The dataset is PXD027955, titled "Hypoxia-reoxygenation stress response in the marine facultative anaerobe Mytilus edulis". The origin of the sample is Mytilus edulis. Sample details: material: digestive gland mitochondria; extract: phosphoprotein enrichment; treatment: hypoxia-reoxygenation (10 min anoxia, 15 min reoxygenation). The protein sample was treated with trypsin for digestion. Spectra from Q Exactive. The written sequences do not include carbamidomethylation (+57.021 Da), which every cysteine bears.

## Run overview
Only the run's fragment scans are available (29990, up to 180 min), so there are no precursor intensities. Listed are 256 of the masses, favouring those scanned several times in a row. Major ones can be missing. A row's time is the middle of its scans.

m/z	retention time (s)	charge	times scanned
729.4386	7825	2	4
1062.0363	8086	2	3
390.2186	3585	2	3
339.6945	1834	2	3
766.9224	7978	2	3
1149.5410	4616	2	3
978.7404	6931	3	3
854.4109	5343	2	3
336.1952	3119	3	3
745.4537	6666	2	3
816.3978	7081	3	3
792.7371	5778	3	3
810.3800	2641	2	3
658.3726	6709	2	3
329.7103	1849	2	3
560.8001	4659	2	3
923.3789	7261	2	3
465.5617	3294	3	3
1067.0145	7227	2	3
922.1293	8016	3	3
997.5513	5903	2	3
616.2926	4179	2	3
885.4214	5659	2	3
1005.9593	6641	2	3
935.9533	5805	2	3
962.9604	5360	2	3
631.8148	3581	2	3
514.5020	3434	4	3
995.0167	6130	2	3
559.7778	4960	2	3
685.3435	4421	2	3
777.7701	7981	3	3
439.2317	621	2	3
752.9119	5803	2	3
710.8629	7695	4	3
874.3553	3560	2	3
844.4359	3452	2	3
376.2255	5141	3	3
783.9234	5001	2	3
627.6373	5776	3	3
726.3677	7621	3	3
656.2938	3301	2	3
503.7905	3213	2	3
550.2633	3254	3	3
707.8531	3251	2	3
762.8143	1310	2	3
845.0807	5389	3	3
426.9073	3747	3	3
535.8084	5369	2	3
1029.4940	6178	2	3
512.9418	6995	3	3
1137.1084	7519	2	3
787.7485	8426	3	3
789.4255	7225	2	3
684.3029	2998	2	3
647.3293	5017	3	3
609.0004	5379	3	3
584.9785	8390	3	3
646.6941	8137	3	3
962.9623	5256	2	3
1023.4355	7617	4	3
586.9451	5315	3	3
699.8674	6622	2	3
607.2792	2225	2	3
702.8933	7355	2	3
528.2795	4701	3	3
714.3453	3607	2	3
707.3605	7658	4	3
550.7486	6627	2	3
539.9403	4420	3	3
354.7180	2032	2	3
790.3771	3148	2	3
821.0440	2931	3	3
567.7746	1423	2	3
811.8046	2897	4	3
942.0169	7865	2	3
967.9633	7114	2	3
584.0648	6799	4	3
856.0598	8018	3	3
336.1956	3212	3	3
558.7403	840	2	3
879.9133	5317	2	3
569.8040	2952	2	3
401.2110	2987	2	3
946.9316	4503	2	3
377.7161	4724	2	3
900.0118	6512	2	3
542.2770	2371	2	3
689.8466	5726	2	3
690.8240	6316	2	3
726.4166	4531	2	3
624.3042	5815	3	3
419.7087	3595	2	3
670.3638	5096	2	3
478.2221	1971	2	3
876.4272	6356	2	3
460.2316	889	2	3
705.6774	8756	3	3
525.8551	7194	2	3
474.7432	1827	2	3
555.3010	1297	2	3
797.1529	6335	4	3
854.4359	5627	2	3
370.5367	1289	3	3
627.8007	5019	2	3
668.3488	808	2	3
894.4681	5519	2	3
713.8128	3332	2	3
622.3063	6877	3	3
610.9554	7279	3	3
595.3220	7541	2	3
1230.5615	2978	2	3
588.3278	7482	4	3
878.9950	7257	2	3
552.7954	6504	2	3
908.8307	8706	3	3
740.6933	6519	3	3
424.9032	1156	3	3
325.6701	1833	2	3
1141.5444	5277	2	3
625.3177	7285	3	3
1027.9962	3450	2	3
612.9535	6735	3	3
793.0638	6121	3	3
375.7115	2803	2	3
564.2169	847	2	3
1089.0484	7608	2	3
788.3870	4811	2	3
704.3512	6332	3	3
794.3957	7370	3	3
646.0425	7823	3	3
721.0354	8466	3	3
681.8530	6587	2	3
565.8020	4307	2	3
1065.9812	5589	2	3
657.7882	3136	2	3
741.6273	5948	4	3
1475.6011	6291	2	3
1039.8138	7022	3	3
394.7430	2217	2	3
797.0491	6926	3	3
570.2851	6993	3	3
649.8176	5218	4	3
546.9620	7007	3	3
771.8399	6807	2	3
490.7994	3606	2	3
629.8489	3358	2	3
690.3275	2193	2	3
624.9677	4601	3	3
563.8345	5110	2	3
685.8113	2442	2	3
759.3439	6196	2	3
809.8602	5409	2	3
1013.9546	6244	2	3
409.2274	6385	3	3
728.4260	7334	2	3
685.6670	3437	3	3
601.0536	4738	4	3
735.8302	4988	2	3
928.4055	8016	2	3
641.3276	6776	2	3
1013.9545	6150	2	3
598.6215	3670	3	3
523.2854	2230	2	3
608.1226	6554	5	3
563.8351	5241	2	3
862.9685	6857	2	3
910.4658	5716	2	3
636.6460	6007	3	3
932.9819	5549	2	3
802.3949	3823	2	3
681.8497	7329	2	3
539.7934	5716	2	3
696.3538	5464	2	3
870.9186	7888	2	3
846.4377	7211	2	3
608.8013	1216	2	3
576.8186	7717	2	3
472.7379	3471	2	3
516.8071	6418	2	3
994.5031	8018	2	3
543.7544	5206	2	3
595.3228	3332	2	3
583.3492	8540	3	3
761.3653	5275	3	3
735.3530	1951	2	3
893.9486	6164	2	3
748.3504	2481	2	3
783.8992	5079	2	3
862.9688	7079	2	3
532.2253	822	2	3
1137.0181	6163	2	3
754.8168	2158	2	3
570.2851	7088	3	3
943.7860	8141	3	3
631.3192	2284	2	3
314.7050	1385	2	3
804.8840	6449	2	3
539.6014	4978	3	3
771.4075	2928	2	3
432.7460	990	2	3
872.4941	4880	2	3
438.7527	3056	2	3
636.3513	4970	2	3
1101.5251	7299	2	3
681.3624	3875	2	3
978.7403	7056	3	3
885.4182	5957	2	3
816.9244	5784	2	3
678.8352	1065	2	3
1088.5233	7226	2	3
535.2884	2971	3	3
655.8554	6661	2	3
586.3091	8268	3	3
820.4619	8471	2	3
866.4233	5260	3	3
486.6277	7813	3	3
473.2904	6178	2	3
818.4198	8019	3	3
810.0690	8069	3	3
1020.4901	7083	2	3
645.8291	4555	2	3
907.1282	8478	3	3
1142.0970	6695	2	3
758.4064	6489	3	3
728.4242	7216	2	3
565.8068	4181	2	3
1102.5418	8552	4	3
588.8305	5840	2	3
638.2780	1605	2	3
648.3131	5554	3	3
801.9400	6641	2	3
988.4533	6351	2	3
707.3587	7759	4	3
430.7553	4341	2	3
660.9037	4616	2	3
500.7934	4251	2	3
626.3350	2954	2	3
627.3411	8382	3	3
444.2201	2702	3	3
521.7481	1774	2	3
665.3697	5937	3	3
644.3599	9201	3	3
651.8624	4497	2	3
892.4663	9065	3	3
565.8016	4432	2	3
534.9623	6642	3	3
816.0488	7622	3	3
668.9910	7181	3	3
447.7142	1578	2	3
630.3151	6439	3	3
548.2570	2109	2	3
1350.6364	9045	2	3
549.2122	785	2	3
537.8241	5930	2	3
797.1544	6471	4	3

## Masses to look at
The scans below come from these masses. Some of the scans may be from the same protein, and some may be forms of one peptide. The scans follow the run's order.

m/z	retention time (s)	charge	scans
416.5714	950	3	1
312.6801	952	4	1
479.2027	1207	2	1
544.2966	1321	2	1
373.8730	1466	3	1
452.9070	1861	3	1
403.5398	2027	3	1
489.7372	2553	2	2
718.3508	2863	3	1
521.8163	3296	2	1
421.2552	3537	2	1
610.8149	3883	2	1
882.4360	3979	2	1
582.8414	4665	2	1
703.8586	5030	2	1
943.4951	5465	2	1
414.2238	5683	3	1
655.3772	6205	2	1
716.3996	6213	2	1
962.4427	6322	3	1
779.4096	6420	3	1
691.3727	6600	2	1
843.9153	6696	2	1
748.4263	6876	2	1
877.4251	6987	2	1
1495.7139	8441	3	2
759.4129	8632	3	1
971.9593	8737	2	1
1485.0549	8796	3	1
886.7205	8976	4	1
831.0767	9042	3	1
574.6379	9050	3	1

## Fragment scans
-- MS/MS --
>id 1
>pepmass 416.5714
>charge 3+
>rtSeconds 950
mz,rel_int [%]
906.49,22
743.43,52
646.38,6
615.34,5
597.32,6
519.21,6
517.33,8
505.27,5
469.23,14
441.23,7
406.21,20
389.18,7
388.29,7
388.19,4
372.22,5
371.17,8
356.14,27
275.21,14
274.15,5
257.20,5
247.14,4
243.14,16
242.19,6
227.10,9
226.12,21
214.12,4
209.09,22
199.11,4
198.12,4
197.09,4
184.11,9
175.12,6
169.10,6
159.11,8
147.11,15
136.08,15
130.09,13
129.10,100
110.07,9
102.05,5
Explained peaks: 147.11 y1, 275.21 y2, 388.29 y3, 517.33 y4, 646.38 y5, 743.43 y6, 372.22 y6^2, 906.49 y7, 214.12 b2, 505.27 b4, 129.10 y1-18, 130.09 y1-17, 257.20 y2-18, 197.09 b2-17, 356.14 int. PEE, 406.21 int. NKY, 469.23 int. PEEI, 519.21 int. YPEE, 597.32 int. PEEIK, 102.05 immonium E, 136.08 immonium Y
Rank 1: VNKYPEEIKK (confident)

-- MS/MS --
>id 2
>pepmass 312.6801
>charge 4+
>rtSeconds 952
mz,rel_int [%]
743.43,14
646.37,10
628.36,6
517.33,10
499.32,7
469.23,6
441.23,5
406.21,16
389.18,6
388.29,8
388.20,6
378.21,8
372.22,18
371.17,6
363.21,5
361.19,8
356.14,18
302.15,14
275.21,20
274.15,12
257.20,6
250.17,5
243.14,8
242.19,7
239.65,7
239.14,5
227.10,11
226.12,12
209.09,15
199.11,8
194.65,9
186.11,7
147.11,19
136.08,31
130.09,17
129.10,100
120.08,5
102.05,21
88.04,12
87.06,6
Same neutral mass as scan 1, at another charge and at about the same time. The peaks in common include scan 1's y1, y2, y3, y4, y5, y6 and y6^2.
Explained peaks: 147.11 y1, 275.21 y2, 388.29 y3, 194.65 y3^2, 517.33 y4, 646.37 y5, 743.43 y6, 372.22 y6^2, 129.10 y1-18, 130.09 y1-17, 257.20 y2-18, 499.32 y4-18, 250.17 y4-18^2, 628.36 y5-18, 363.21 y6-18^2, 356.14 int. PEE, 406.21 int. NKY, 469.23 int. PEEI, 87.06 immonium N, 102.05 immonium E, 136.08 immonium Y
Rank 1: VNKYPEEIKK (confident)

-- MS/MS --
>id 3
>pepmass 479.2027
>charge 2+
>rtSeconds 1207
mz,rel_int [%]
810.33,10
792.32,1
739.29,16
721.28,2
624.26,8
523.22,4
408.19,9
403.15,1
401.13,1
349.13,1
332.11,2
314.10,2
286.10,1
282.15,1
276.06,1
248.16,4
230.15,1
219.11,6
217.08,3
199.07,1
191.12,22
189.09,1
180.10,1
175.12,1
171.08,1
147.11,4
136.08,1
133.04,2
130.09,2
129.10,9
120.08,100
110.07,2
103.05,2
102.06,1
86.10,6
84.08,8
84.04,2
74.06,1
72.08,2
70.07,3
Explained peaks: 147.11 y1, 248.16 y2, 408.19 y3, 523.22 y4, 624.26 y5, 739.29 y6, 810.33 y7, 219.11 b2, 129.10 y1-18, 130.09 y1-17, 230.15 y2-18, 721.28 y6-18, 792.32 y7-18, 191.12 a2, 189.09 int. DT-28, 199.07 int. DT-18, 217.08 int. DT, 276.06 int. DC, 314.10 int. DTD-18, 332.11 int. DTD, 403.15 int. ADTD, 74.06 immonium T, 84.08 immonium K-17, 120.08 immonium F, 133.04 immonium C(cam)
Rank 1: FADTDCTK (confident)

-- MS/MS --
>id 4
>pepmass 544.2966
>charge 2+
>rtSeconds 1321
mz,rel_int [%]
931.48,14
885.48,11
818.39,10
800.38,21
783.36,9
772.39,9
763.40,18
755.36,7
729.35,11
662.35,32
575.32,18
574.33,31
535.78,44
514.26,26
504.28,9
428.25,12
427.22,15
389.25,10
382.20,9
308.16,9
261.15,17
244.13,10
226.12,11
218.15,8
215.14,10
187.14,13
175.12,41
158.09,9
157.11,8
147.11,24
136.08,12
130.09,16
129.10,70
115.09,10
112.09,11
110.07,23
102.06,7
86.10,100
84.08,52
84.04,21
Explained peaks: 175.12 y1, 574.33 y5, 818.39 y7, 931.48 y8, 514.26 b4, 729.35 b6, 800.38 b7, 157.11 y1-18, 158.09 y1-17, 783.36 b7-17, 772.39 a7, 535.78 precursor-17^2, 84.04 immonium E-18, 86.10 immonium L/I, 102.06 immonium E, 112.09 immonium R-17
Rank 1: RLEDSQAIR (confident)

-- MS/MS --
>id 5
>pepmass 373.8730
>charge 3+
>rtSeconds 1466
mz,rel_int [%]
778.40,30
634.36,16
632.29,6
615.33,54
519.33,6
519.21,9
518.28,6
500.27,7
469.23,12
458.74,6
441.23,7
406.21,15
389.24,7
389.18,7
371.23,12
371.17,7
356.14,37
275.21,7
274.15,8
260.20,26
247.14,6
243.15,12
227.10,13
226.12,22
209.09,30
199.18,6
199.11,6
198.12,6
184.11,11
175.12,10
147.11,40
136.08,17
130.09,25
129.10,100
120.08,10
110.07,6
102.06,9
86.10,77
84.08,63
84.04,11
Against scan 2, the neutral mass is about 128.09 Da lighter. Shared peaks include that scan's y1. Moved by the same mass: scan 2's y3 to 260.20 (y2 here), y5 to 518.28 (y4 here), y6 to 615.33 (y5 here).
Explained peaks: 147.11 y1, 260.20 y2, 518.28 y4, 615.33 y5, 778.40 y6, 129.10 y1-18, 130.09 y1-17, 371.23 y3-18, 500.27 y4-18, 356.14 int. PEE, 406.21 int. NKY, 469.23 int. PEEI, 519.21 int. YPEE, 84.04 immonium E-18, 84.08 immonium K-17, 86.10 immonium L/I, 102.06 immonium E, 136.08 immonium Y
Rank 1: VNKYPEEIK (confident)

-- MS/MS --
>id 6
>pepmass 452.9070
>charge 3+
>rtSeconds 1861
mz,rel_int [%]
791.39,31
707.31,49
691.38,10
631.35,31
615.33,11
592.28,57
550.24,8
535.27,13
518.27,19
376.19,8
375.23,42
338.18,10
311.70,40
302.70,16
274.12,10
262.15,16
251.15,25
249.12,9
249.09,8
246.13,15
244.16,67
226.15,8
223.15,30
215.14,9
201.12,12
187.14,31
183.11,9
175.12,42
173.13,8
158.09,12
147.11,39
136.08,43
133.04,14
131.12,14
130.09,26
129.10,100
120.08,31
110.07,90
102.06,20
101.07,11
Explained peaks: 175.12 y1, 262.15 y2, 375.23 y3, 535.27 y4, 592.28 y5, 707.31 y6, 251.15 b2, 158.09 y1-17, 223.15 a2, 110.07 immonium H, 133.04 immonium C(cam)
Rank 1: HIKGTIDGCLSR (confident)

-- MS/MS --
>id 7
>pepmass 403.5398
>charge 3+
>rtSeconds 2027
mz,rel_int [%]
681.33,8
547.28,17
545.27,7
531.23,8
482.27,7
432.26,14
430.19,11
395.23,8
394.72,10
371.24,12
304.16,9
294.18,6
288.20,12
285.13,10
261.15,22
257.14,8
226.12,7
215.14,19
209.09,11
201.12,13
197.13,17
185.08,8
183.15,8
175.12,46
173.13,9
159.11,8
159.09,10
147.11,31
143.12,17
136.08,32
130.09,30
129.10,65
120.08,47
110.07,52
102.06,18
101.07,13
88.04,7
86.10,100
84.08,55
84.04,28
Explained peaks: 175.12 y1, 304.16 y2, 432.26 y3, 547.28 y4, 285.13 b2, 430.19 b3-18, 531.23 b4-18, 257.14 a2, 197.13 int. TL-18, 215.14 int. TL, 84.04 immonium E-18, 84.08 immonium K-17, 86.10 immonium L/I, 88.04 immonium D, 102.06 immonium E, 110.07 immonium H, 120.08 immonium F, 136.08 immonium Y
Rank 1: HFYTLDKER (confident)

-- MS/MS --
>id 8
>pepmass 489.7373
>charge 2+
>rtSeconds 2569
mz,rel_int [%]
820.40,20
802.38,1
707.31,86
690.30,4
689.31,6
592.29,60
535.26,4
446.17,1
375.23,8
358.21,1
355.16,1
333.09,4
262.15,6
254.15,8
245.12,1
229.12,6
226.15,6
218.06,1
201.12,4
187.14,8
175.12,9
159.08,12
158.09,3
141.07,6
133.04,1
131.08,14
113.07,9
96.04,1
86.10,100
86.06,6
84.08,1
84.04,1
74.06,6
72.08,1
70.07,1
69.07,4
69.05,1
Compared with scan 6, this peptide measures about 378.24 Da lighter. The peaks in common include that scan's y1, y2, y3, y4, y5 and y6.
Explained peaks: 175.12 y1, 262.15 y2, 375.23 y3, 535.26 y4, 592.29 y5, 707.31 y6, 820.40 y7, 159.08 b2, 158.09 y1-17, 245.12 y2-17, 358.21 y3-17, 689.31 y6-18, 802.38 y7-18, 141.07 b2-18, 254.15 b3-18, 131.08 a2, 201.12 int. LS, 218.06 int. GC, 229.12 int. ID, 333.09 int. DGC, 446.17 int. IDGC, 74.06 immonium T, 86.10 immonium L/I, 133.04 immonium C(cam)
Rank 1: GTIDGCLSR (confident)

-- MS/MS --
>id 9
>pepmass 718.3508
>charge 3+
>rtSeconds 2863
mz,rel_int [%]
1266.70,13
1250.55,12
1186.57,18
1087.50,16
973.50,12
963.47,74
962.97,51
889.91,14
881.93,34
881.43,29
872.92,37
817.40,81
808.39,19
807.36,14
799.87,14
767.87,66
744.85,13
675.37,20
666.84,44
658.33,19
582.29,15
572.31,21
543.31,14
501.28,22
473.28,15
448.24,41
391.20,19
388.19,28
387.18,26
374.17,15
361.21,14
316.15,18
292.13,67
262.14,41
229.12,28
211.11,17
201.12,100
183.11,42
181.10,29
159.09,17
Explained peaks: 262.14 y2, 361.21 y3, 448.24 y4, 675.37 y6, 666.84 y11^2, 767.87 y13^2, 817.40 y14^2, 881.43 y15^2, 962.97 y16^2, 229.12 b2, 387.18 y7-17^2, 872.92 y15-17^2, 211.11 b2-18, 374.17 b3-18, 201.12 a2, 292.13 int. YQ, 391.20 int. VYQ, 881.93 y15^2 isotope, 963.47 y16^2 isotope
Rank 1: EVYQVSDERKEDQVSVDK (confident)

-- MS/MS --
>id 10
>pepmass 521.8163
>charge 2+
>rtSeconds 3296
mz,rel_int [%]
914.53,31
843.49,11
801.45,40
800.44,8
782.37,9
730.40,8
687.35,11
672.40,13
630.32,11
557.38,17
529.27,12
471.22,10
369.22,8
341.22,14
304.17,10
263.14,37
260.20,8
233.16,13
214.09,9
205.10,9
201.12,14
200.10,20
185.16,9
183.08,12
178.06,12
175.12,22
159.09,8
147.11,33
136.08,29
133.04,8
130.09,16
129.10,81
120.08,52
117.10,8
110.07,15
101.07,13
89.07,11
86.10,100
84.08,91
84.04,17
Explained peaks: 175.12 y1, 557.38 y5, 672.40 y6, 801.45 y7, 914.53 y8, 84.04 immonium E-18, 84.08 immonium K-17, 86.10 immonium L/I
Rank 1: KLEDVALVR (confident)

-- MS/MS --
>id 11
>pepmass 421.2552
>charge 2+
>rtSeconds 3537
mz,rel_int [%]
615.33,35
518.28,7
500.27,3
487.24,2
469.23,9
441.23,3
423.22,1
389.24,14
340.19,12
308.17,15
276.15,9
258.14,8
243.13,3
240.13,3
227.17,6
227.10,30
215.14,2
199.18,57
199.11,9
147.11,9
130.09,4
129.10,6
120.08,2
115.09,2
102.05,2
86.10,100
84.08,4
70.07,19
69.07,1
Explained peaks: 147.11 y1, 276.15 y2, 389.24 y3, 518.28 y4, 615.33 y5, 308.17 y5^2, 227.17 b2, 129.10 y1-18, 130.09 y1-17, 258.14 y2-18, 500.27 y4-18, 199.18 a2, 199.11 int. PE-28, 215.14 int. EI-28, 227.10 int. PE, 243.13 int. EI, 340.19 int. IPE, 469.23 int. PEIE, 70.07 immonium P, 84.08 immonium K-17, 86.10 immonium L/I, 102.05 immonium E
Rank 1: LIPEIEK (fairly confident) / LLPELEK (doubtful)

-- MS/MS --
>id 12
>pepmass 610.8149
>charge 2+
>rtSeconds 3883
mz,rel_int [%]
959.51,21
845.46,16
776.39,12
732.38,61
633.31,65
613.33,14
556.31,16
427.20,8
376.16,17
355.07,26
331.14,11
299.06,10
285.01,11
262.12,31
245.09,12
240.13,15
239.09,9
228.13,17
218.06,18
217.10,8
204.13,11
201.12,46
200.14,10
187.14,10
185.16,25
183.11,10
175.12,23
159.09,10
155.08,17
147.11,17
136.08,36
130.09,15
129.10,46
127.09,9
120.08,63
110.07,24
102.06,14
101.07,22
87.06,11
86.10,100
Explained peaks: 175.12 y1, 633.31 y5, 732.38 y6, 845.46 y7, 959.51 y8, 262.12 b2, 376.16 b3, 245.09 b2-17, 200.14 int. NL-28, 218.06 int. GC, 228.13 int. NL, 86.10 immonium L/I, 87.06 immonium N, 101.07 immonium Q, 120.08 immonium F
Rank 1: FNNLVGCQLR (confident)

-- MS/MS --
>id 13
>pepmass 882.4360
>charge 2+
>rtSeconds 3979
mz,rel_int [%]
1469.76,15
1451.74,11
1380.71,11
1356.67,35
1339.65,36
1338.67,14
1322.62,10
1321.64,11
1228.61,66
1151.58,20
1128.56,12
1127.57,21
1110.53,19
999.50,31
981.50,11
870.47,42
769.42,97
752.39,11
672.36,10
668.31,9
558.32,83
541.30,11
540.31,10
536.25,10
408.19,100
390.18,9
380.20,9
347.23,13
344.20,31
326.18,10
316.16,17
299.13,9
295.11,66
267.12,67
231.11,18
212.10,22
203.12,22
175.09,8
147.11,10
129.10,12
Explained peaks: no assignments
Rank 1: not identified

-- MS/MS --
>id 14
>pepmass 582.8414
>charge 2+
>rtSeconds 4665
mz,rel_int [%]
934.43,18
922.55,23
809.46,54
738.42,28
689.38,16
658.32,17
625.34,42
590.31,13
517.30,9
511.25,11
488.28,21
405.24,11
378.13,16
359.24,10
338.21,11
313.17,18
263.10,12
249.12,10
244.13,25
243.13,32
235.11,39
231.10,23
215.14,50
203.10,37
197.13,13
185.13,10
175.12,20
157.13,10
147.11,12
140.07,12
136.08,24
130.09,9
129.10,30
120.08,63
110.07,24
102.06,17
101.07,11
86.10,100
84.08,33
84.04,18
Explained peaks: 147.11 y1, 738.42 y6, 809.46 y7, 405.24 y7^2, 922.55 y8, 243.13 b2, 129.10 y1-18, 130.09 y1-17, 338.21 b3-18, 102.06 a1, 215.14 a2, 157.13 int. LA-28, 185.13 int. LA, 84.04 immonium E-18, 84.08 immonium K-17, 86.10 immonium L/I, 120.08 immonium F
Rank 1: ELLAVVM(+15.99)FVK (fairly confident)

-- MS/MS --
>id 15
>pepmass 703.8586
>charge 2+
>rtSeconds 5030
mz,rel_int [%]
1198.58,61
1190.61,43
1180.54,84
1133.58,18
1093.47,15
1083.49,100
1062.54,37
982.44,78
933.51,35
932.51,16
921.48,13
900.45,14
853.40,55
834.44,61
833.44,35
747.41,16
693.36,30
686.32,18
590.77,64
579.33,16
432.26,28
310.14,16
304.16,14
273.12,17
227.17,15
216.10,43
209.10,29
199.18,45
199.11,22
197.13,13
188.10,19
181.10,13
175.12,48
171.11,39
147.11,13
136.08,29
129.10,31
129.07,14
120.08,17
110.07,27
Explained peaks: 175.12 y1, 432.26 y4, 579.33 y5, 693.36 y6, 853.40 y7, 982.44 y8, 1083.49 y9, 1180.54 y10, 590.77 y10^2, 227.17 b2, 199.18 a2, 171.11 int. PT-28, 181.10 int. PT-18, 199.11 int. PT, 120.08 immonium F
Rank 1: LLPTECNFGSLR (confident)

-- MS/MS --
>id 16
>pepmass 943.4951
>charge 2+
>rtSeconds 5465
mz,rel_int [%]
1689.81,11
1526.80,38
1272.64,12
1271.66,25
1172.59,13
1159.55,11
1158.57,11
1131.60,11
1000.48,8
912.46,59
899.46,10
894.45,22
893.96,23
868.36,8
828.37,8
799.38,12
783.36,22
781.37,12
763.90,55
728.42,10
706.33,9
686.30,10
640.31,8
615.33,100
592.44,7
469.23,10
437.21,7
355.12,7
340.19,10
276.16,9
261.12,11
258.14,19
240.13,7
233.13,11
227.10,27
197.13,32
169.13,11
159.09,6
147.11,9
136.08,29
Against scan 11, the neutral mass is about 1044.48 Da heavier. The peaks in common include that scan's y1, y2 and y5. Moved by the same mass: that scan's b2 to 1271.66 (b11 here).
Explained peaks: 147.11 y1, 276.16 y2, 615.33 y5, 728.42 y6, 1526.80 y13, 763.90 y13^2, 893.96 y15^2, 197.13 b2, 1158.57 b10, 1271.66 b11, 258.14 y2-18, 169.13 a2, 227.10 int. PE, 233.13 int. PY-28, 261.12 int. PY, 340.19 int. IPE, 469.23 int. PEIE, 686.30 int. PEDSEK, 136.08 immonium Y
Rank 1: VPYPEDSEKLIPEIEK (fairly confident)

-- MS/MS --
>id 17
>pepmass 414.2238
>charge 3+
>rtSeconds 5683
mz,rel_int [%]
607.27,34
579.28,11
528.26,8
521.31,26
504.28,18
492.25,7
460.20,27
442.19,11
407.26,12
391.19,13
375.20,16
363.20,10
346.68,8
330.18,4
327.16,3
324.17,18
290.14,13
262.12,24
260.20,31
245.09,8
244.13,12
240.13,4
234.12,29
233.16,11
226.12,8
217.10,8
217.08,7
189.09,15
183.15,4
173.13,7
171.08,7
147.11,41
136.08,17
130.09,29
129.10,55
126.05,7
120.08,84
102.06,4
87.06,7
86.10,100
Explained peaks: 147.11 y1, 260.20 y2, 407.26 y3, 521.31 y4, 217.08 b2, 460.20 b4, 607.27 b5, 129.10 y1-18, 130.09 y1-17, 504.28 y4-17, 327.16 b3-18, 442.19 b4-18, 189.09 a2, 579.28 a5, 234.12 int. NF-28, 244.13 int. KD, 262.12 int. NF, 375.20 int. FLN, 391.19 int. KDF, 86.10 immonium L/I, 87.06 immonium N, 102.06 immonium E, 120.08 immonium F
Rank 1: SEKDFLNFIK (confident)

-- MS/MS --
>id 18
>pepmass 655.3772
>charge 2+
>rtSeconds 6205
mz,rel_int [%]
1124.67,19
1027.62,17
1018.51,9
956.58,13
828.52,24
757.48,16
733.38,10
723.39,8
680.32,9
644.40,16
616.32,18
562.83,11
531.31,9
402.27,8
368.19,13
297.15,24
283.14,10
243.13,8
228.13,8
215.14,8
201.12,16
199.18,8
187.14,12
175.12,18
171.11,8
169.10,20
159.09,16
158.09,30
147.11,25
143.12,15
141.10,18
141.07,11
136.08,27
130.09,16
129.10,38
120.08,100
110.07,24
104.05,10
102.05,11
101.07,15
Explained peaks: 147.11 y1, 402.27 y4, 531.31 y5, 644.40 y6, 757.48 y7, 828.52 y8, 956.58 y9, 1027.62 y10, 1124.67 y11, 562.83 y11^2, 283.14 b3, 129.10 y1-18, 130.09 y1-17, 158.09 a2, 297.15 int. PAQ, 368.19 int. APAQ, 101.07 immonium Q, 102.05 immonium E
Rank 1: NAPAQAILEAALK (confident)

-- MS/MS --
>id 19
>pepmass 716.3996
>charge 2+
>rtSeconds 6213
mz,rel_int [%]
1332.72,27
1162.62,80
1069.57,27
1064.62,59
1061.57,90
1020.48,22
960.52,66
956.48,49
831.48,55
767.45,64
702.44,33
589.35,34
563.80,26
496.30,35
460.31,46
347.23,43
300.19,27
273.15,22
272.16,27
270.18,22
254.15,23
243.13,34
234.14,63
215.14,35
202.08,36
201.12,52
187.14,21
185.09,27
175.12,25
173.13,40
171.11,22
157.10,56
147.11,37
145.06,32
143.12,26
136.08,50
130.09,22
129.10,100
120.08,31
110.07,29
Explained peaks: 147.11 y1, 234.14 y2, 347.23 y3, 460.31 y4, 589.35 y5, 702.44 y6, 831.48 y7, 960.52 y8, 1061.57 y9, 1162.62 y10, 1332.72 y12, 157.10 b2, 270.18 b3, 130.09 y1-17, 129.10 a2, 143.12 int. GL-28, 171.11 int. GL, 173.13 int. LS-28, 187.14 int. LT-28, 201.12 int. LS, 215.14 int. LT, 243.13 int. EL, 254.15 int. GLT-18, 272.16 int. GLT
Rank 1: VGLTTEELELLSK (confident)

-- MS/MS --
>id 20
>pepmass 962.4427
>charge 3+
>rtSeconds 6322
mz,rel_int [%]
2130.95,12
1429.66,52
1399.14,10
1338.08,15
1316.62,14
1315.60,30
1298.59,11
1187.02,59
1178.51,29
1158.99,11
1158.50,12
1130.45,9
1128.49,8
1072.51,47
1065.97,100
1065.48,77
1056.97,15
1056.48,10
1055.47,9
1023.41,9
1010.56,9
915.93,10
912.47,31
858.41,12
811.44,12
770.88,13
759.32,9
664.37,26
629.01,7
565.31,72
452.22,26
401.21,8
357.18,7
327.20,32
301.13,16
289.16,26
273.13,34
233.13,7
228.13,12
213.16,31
Explained peaks: 289.16 y3, 452.22 y4, 565.31 y5, 664.37 y6, 811.44 y7, 1072.51 y9, 1315.60 y11, 1429.66 y12, 858.41 y15^2, 915.93 y16^2, 1065.48 y19^2, 1158.50 y21^2, 1187.02 y22^2, 213.16 b2, 327.20 b3, 1055.47 b10, 1298.59 y11-17, 1056.48 y19-18^2, 1056.97 y19-17^2, 1178.51 y22-17^2, 228.13 int. IN, 273.13 int. NW-28, 301.13 int. NW
Rank 1: VINWGGEPSDDGTKNQDCTFVLYGGR (confident)

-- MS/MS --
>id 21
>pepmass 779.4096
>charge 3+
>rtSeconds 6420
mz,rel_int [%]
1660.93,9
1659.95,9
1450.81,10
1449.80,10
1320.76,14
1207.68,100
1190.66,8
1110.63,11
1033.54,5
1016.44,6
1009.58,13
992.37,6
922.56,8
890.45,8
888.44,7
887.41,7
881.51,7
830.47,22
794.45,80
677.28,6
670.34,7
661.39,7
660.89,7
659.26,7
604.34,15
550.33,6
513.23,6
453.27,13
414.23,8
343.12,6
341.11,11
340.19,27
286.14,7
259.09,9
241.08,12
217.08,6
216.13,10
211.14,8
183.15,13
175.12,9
Explained peaks: no assignments
Rank 1: not identified

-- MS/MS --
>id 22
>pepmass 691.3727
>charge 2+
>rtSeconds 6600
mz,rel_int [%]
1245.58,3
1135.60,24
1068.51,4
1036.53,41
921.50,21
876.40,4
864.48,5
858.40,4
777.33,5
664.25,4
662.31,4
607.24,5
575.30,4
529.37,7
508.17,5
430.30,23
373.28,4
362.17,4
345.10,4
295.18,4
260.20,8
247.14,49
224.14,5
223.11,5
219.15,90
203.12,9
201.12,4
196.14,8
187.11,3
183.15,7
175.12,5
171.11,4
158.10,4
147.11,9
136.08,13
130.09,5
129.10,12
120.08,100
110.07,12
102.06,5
Explained peaks: 147.11 y1, 260.20 y2, 373.28 y3, 430.30 y4, 529.37 y5, 864.48 y8, 921.50 y9, 1036.53 y10, 1135.60 y11, 247.14 b2, 129.10 y1-18, 130.09 y1-17, 219.15 a2, 171.11 int. GL, 345.10 int. DGGD, 362.17 int. FVD, 120.08 immonium F, 136.08 immonium Y
Rank 1: VFVDGGDYVGLLK (confident)

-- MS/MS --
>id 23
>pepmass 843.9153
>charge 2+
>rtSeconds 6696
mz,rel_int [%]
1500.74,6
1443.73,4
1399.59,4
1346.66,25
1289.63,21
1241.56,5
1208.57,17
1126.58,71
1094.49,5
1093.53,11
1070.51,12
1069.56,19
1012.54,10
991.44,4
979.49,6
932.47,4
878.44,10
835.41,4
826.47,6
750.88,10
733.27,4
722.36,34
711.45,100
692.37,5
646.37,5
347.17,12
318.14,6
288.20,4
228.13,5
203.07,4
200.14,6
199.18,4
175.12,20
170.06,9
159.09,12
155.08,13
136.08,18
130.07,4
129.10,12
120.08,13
Explained peaks: 175.12 y1, 288.20 y2, 711.45 y6, 826.47 y7, 1012.54 y9, 1069.56 y10, 1126.58 y11, 1289.63 y12, 1346.66 y13, 1443.73 y14, 722.36 y14^2, 1500.74 y15, 750.88 y15^2, 835.41 precursor-17^2, 155.08 int. GP, 200.14 int. LN-28, 228.13 int. LN, 318.14 int. PGY, 136.08 immonium Y, 159.09 immonium W
Rank 1: WGPGYGGGEDPLNVLR (confident)

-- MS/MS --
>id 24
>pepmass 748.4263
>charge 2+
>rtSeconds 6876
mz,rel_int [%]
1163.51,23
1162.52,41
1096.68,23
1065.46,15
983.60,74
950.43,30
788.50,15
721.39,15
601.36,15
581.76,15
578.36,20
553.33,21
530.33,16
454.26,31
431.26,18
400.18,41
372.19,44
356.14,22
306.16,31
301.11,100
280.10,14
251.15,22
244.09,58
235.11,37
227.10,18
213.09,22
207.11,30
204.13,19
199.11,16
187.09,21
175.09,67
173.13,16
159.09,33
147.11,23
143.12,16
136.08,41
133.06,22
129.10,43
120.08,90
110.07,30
Explained peaks: 147.11 y1, 204.13 y2, 431.26 y4, 530.33 y5, 601.36 y6, 1096.68 y11, 244.09 b2, 301.11 b3, 400.18 b4, 129.10 y1-18, 372.19 a4, 454.26 int. PATIA, 553.33 int. PATIAV
Rank 1: N(+0.98)QGVIPATIAVINGK (leaning) / NQ(+0.98)GVIPATIAVINGK (doubtful)

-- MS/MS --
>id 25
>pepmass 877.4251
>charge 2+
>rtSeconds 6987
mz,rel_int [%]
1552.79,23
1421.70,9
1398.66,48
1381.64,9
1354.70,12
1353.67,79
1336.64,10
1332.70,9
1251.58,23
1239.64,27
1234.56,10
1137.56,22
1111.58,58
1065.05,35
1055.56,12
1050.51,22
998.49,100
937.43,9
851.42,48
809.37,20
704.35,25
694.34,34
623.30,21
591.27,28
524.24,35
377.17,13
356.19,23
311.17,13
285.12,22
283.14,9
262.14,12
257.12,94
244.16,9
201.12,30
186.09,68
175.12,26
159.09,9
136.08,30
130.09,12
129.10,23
Explained peaks: 262.14 y2, 377.17 y3, 524.24 y4, 623.30 y5, 694.34 y6, 809.37 y7, 937.43 y8, 1050.51 y9, 1137.56 y10, 1251.58 y11, 1398.66 y12, 186.09 b2, 257.12 b3, 356.19 b4, 129.10 y1-18, 130.09 y1-17, 1234.56 y11-17, 1381.64 y12-17, 201.12 int. SL
Rank 1: ANAVFNSLQDAVFDDK (confident)
Probably mixed in: SGASVNQLFFLSEEAR, 2+, precursor 877.94. Ions: 175.12 y1, 591.27 y5, 704.35 y6, 851.42 y7, 998.49 y8, 1111.58 y9, 1239.64 y10

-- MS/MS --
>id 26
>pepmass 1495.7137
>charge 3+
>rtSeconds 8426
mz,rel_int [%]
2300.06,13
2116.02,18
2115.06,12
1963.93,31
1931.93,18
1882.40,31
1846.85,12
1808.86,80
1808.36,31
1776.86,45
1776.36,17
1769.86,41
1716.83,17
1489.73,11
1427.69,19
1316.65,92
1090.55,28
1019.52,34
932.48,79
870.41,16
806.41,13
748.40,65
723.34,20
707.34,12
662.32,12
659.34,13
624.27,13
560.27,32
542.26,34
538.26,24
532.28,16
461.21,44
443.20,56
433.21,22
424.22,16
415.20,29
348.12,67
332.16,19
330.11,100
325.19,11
Explained peaks: 424.22 y4, 538.26 y5, 748.40 y7, 932.48 y9, 1019.52 y10, 1090.55 y11, 1316.65 y13, 1769.86 y17, 1808.36 y33^2, 348.12 b3, 461.21 b4, 560.27 b5, 723.34 b6, 870.41 b7, 1427.69 y14-17, 1776.36 y33-64^2, 330.11 b3-18, 443.20 b4-18, 542.26 b5-18, 659.34 b6-64, 806.41 b7-64, 433.21 a4, 532.28 a5, 325.19 int. VQP, 332.16 int. M(+15.99)AL, 1776.86 y33-64^2 isotope, 1808.86 y33^2 isotope
Rank 1: EM(+15.99)ALVYFPSPEIDIDRPAM(+15.99)YPFTPEVQPEASPSPLNYGGK (fairly confident)

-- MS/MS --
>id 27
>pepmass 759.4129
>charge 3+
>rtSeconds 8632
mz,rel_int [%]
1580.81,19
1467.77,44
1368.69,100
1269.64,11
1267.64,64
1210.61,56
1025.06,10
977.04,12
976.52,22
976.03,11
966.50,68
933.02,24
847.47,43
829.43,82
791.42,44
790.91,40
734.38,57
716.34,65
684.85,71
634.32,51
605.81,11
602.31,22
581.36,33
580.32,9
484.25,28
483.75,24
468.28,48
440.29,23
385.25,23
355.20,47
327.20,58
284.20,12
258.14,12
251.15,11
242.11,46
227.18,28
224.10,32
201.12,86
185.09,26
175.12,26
Explained peaks: 175.12 y1, 385.25 y3, 602.31 y5, 716.34 y6, 829.43 y7, 966.50 y8, 483.75 y8^2, 1210.61 y10, 605.81 y10^2, 1267.64 y11, 634.32 y11^2, 1368.69 y12, 684.85 y12^2, 1467.77 y13, 734.38 y13^2, 1580.81 y14, 790.91 y14^2, 847.47 y15^2, 976.03 y18^2, 201.12 a2, 185.09 int. PS, 224.10 int. PSG-18, 227.18 int. LL, 242.11 int. PSG, 251.15 int. HL, 258.14 int. SGL, 284.20 int. GLL, 355.20 int. LPSG, 468.28 int. PSGLL, 581.36 int. PSGLLL, 484.25 y8^2 isotope, 791.42 y14^2 isotope
Rank 1: DLPSGLLLVTGPFHLNGCPLR (confident)

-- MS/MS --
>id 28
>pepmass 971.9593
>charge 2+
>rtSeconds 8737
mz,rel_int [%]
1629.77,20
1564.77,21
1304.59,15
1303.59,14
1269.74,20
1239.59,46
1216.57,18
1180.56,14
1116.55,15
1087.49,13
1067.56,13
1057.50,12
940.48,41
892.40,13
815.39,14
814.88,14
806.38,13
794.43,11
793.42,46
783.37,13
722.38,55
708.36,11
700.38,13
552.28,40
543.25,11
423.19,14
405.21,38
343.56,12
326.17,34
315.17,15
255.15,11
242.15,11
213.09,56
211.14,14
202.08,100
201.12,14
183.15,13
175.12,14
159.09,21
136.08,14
Explained peaks: 405.21 y5, 552.28 y6, 722.38 y8, 793.42 y9, 940.48 y10, 1216.57 y12, 1303.59 y13, 814.88 y16^2, 202.08 b2, 315.17 b3, 1239.59 y13-64, 1564.77 y16-64, 806.38 y16-17^2, 183.15 int. LP-28, 201.12 int. LS, 211.14 int. LP, 213.09 int. PD, 242.15 int. AGL, 326.17 int. LPD, 1304.59 y13 isotope
Rank 1: SNLPDLSEM(+15.99)FAGLFGGGSK (fairly confident)

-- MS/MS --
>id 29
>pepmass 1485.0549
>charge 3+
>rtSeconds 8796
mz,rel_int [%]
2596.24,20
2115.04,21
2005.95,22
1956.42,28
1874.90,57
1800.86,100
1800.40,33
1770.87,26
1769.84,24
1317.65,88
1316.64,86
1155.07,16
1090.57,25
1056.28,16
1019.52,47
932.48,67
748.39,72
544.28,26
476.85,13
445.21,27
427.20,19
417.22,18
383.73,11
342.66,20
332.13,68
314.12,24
Against scan 26, the neutral mass is about 31.98 Da lighter. The peaks in common include that scan's y7, y9, y10, y11, y13 and y17.
Explained peaks: 748.39 y7, 932.48 y9, 1019.52 y10, 1090.57 y11, 1316.64 y13, 1769.84 y17, 2115.04 y20, 1800.40 y33^2, 332.13 b3, 445.21 b4, 544.28 b5, 314.12 b3-18, 427.20 b4-18, 1800.86 b32-18^2, 417.22 a4
Rank 1: EMALVYFPSPEIDIDRPAMYPFTPEVQPEASPSPLNYGGK (fairly confident)

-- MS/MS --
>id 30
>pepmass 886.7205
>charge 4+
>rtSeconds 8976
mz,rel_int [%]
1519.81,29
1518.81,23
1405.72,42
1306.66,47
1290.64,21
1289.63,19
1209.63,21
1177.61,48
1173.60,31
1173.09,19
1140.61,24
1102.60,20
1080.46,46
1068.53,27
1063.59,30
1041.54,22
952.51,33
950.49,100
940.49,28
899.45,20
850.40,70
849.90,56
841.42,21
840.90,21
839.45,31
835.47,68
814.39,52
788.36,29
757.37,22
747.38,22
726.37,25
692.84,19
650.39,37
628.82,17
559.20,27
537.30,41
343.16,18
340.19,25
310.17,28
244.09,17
Explained peaks: 310.17 y2, 537.30 y4, 650.39 y5, 835.47 y7, 950.49 y8, 1177.61 y10, 1306.66 y11, 1405.72 y12, 1518.81 y13, 1289.63 y11-17, 340.19 int. IPE, 343.16 int. VEN, 726.37 int. PEIEKE, 1290.64 y11-17 isotope, 1519.81 y13 isotope
Rank 1: LIPEIEKELTTVDEENAVIVENLDGQINLYK via the M+2 peak (fairly confident)

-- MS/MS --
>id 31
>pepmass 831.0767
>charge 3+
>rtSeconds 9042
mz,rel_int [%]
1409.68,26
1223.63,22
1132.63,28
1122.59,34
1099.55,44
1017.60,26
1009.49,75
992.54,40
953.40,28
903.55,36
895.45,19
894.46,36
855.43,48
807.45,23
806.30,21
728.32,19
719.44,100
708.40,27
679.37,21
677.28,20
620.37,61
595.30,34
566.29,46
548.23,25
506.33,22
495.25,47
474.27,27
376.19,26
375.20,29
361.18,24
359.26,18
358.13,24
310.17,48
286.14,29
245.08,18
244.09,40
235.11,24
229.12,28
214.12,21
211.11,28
Explained peaks: 310.17 y2, 495.25 y4, 566.29 y5, 679.37 y6, 894.46 y8, 1009.49 y9, 1122.59 y10, 1223.63 y11, 1409.68 y13, 244.09 b2, 358.13 b3, 728.32 b7, 211.11 y3-17^2, 286.14 int. AVD
Rank 1: DQNVDGVLAAVDATIDSQIAGQYK (fairly confident)

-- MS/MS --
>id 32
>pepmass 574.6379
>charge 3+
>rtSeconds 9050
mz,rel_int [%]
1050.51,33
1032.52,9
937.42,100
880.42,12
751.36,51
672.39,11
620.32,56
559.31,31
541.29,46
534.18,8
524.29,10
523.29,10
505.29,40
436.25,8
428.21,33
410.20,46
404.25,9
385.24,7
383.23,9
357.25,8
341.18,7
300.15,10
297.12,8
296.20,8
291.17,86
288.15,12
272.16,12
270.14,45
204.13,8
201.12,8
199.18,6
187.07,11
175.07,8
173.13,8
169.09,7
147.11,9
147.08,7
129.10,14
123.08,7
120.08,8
Explained peaks: 147.11 y1, 204.13 y2, 291.17 y3, 404.25 y4, 505.29 y5, 620.32 y6, 751.36 y7, 880.42 y8, 937.42 y9, 1050.51 y10, 175.07 b2, 288.15 b3, 559.31 b6, 672.39 b7, 129.10 y1-18, 1032.52 y10-18, 270.14 b3-18, 383.23 b4-18, 541.29 b6-18, 147.08 a2, 173.13 int. SL-28, 187.07 int. GE, 201.12 int. SL, 272.16 int. LSA, 300.15 int. LGE, 385.24 int. LLSA
Rank 1: SSLLSAILGEMDTISGK (confident)

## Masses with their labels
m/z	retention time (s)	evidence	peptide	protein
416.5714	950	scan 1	VNKYPEEIKK	ATPeF0D (A0A8S3Q7P2)
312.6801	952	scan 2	VNKYPEEIKK	ATPeF0D (A0A8S3Q7P2)
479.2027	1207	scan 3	FADTDCTK	MRC (A0A8S3SIN1)
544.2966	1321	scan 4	RLEDSQAIR	Diacylglycerol kinase (A0A8S3UFB3)
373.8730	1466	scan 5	VNKYPEEIK	ATPeF0D (A0A8S3Q7P2)
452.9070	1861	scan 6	HIKGTIDGCLSR	ATPeF0D (A0A8S3Q7P2)
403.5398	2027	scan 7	HFYTLDKER	DHKTD1 (A0A8S3Q1K2)
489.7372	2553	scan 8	GTIDGCLSR	ATPeF0D (A0A8S3Q7P2)
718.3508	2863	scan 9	EVYQVSDERKEDQVSVDK	Large ribosomal subunit protein eL6 (A0A8S3U1X6)
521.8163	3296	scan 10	KLEDVALVR	DHKTD1 (A0A8S3Q1K2)
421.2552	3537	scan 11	LIPEIEK	ATPeF0D (A0A8S3Q7P2)
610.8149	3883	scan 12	FNNLVGCQLR	DHKTD1 (A0A8S3Q1K2)
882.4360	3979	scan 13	not assigned	-
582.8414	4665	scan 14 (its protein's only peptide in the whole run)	ELLAVVM(+15.99)FVK	Retrovirus-related Pol polyprotein from transposon 17.6 (A0A8S3QIT3) (rests on one peptide)
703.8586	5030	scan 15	LLPTECNFGSLR	Diacylglycerol kinase (A0A8S3UFB3)
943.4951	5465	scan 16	VPYPEDSEKLIPEIEK	ATPeF0D (A0A8S3Q7P2)
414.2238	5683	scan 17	SEKDFLNFIK	PDIA5 (A0A8S3VMF0)
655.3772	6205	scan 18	NAPAQAILEAALK	Diacylglycerol kinase (A0A8S3UFB3)
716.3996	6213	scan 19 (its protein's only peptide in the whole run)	VGLTTEELELLSK	Pseudouridine-5'-phosphate glycosidase 2,Pseudouridine-5'-phosphate glycosidase,Pseudouridine-metabolizing bifunctional protein C1861.05,Pseudouridine-5'-phosphate glycosidase 1 (A0A8S3Q8V1) (rests on one peptide)
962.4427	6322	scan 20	VINWGGEPSDDGTKNQDCTFVLYGGR	MRC (A0A8S3SIN1)
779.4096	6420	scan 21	not assigned	-
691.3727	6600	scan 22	VFVDGGDYVGLLK	EMC7 (A0A8S3PMP3)
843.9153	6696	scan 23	WGPGYGGGEDPLNVLR	Diacylglycerol kinase (A0A8S3UFB3)
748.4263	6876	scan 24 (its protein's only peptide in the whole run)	N(+0.98)QGVIPATIAVINGK (site uncertain)	Pseudouridine-5'-phosphate glycosidase 2,Pseudouridine-5'-phosphate glycosidase,Pseudouridine-metabolizing bifunctional protein C1861.05,Pseudouridine-5'-phosphate glycosidase 1 (A0A8S3Q8V1) (rests on one peptide)
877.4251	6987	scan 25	ANAVFNSLQDAVFDDK	Diacylglycerol kinase (A0A8S3UFB3)
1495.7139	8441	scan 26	EM(+15.99)ALVYFPSPEIDIDRPAM(+15.99)YPFTPEVQPEASPSPLNYGGK	ATPeF0D (A0A8S3Q7P2)
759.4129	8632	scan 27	DLPSGLLLVTGPFHLNGCPLR	Large ribosomal subunit protein eL6 (A0A8S3U1X6)
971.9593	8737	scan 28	SNLPDLSEM(+15.99)FAGLFGGGSK	EMC7 (A0A8S3PMP3)
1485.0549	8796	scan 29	EMALVYFPSPEIDIDRPAMYPFTPEVQPEASPSPLNYGGK	ATPeF0D (A0A8S3Q7P2)
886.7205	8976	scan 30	LIPEIEKELTTVDEENAVIVENLDGQINLYK via the M+2 peak	ATPeF0D (A0A8S3Q7P2)
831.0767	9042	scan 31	DQNVDGVLAAVDATIDSQIAGQYK	PDIA5 (A0A8S3VMF0)
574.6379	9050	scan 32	SSLLSAILGEMDTISGK	ABCC3 (A0A8S3PTP3)

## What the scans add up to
- Scans 1, 2, 5, 6, 8, 11, 16, 26, 29 and 30: 8 peptides of ATPeF0D (MEDL_6716, A0A8S3Q7P2). These scans cover residues 30-51, 79-118 and 136-175 of its 177 residues.
- Scans 3 and 20: 2 peptides of MRC (MEDL_31653, A0A8S3SIN1). These scans cover residues 263-270 and 532-557 of its 584 residues.
- Scans 4, 15, 18, 23 and 25: 5 peptides of Diacylglycerol kinase (MEDL_54357, A0A8S3UFB3). These scans cover residues 106-114, 196-207, 330-342, 561-576 and 697-712 of its 956 residues.
- Scans 7, 10 and 12: 3 peptides of DHKTD1 (MEDL_4531, A0A8S3Q1K2). These scans cover residues 213-221, 225-233 and 278-287 of its 318 residues.
- Scans 9 and 27: 2 peptides of Large ribosomal subunit protein eL6 (MEDL_52327, A0A8S3U1X6). These scans cover residues 86-106 and 157-174 of its 210 residues.
- Scans 17 and 31: 2 peptides of PDIA5 (MEDL_67591, A0A8S3VMF0). These scans cover residues 568-591 and 734-743 of its 773 residues.
- Scans 19 and 24: 2 peptides of Pseudouridine-5'-phosphate glycosidase 2,Pseudouridine-5'-phosphate glycosidase,Pseudouridine-metabolizing bifunctional protein C1861.05,Pseudouridine-5'-phosphate glycosidase 1 (MEDL_6935, A0A8S3Q8V1). These scans cover residues 811-825 and 828-840 of its 908 residues.
- Scans 22 and 28: 2 peptides of EMC7 (MEDL_524, A0A8S3PMP3). These scans cover residues 62-74 and 200-218 of its 229 residues.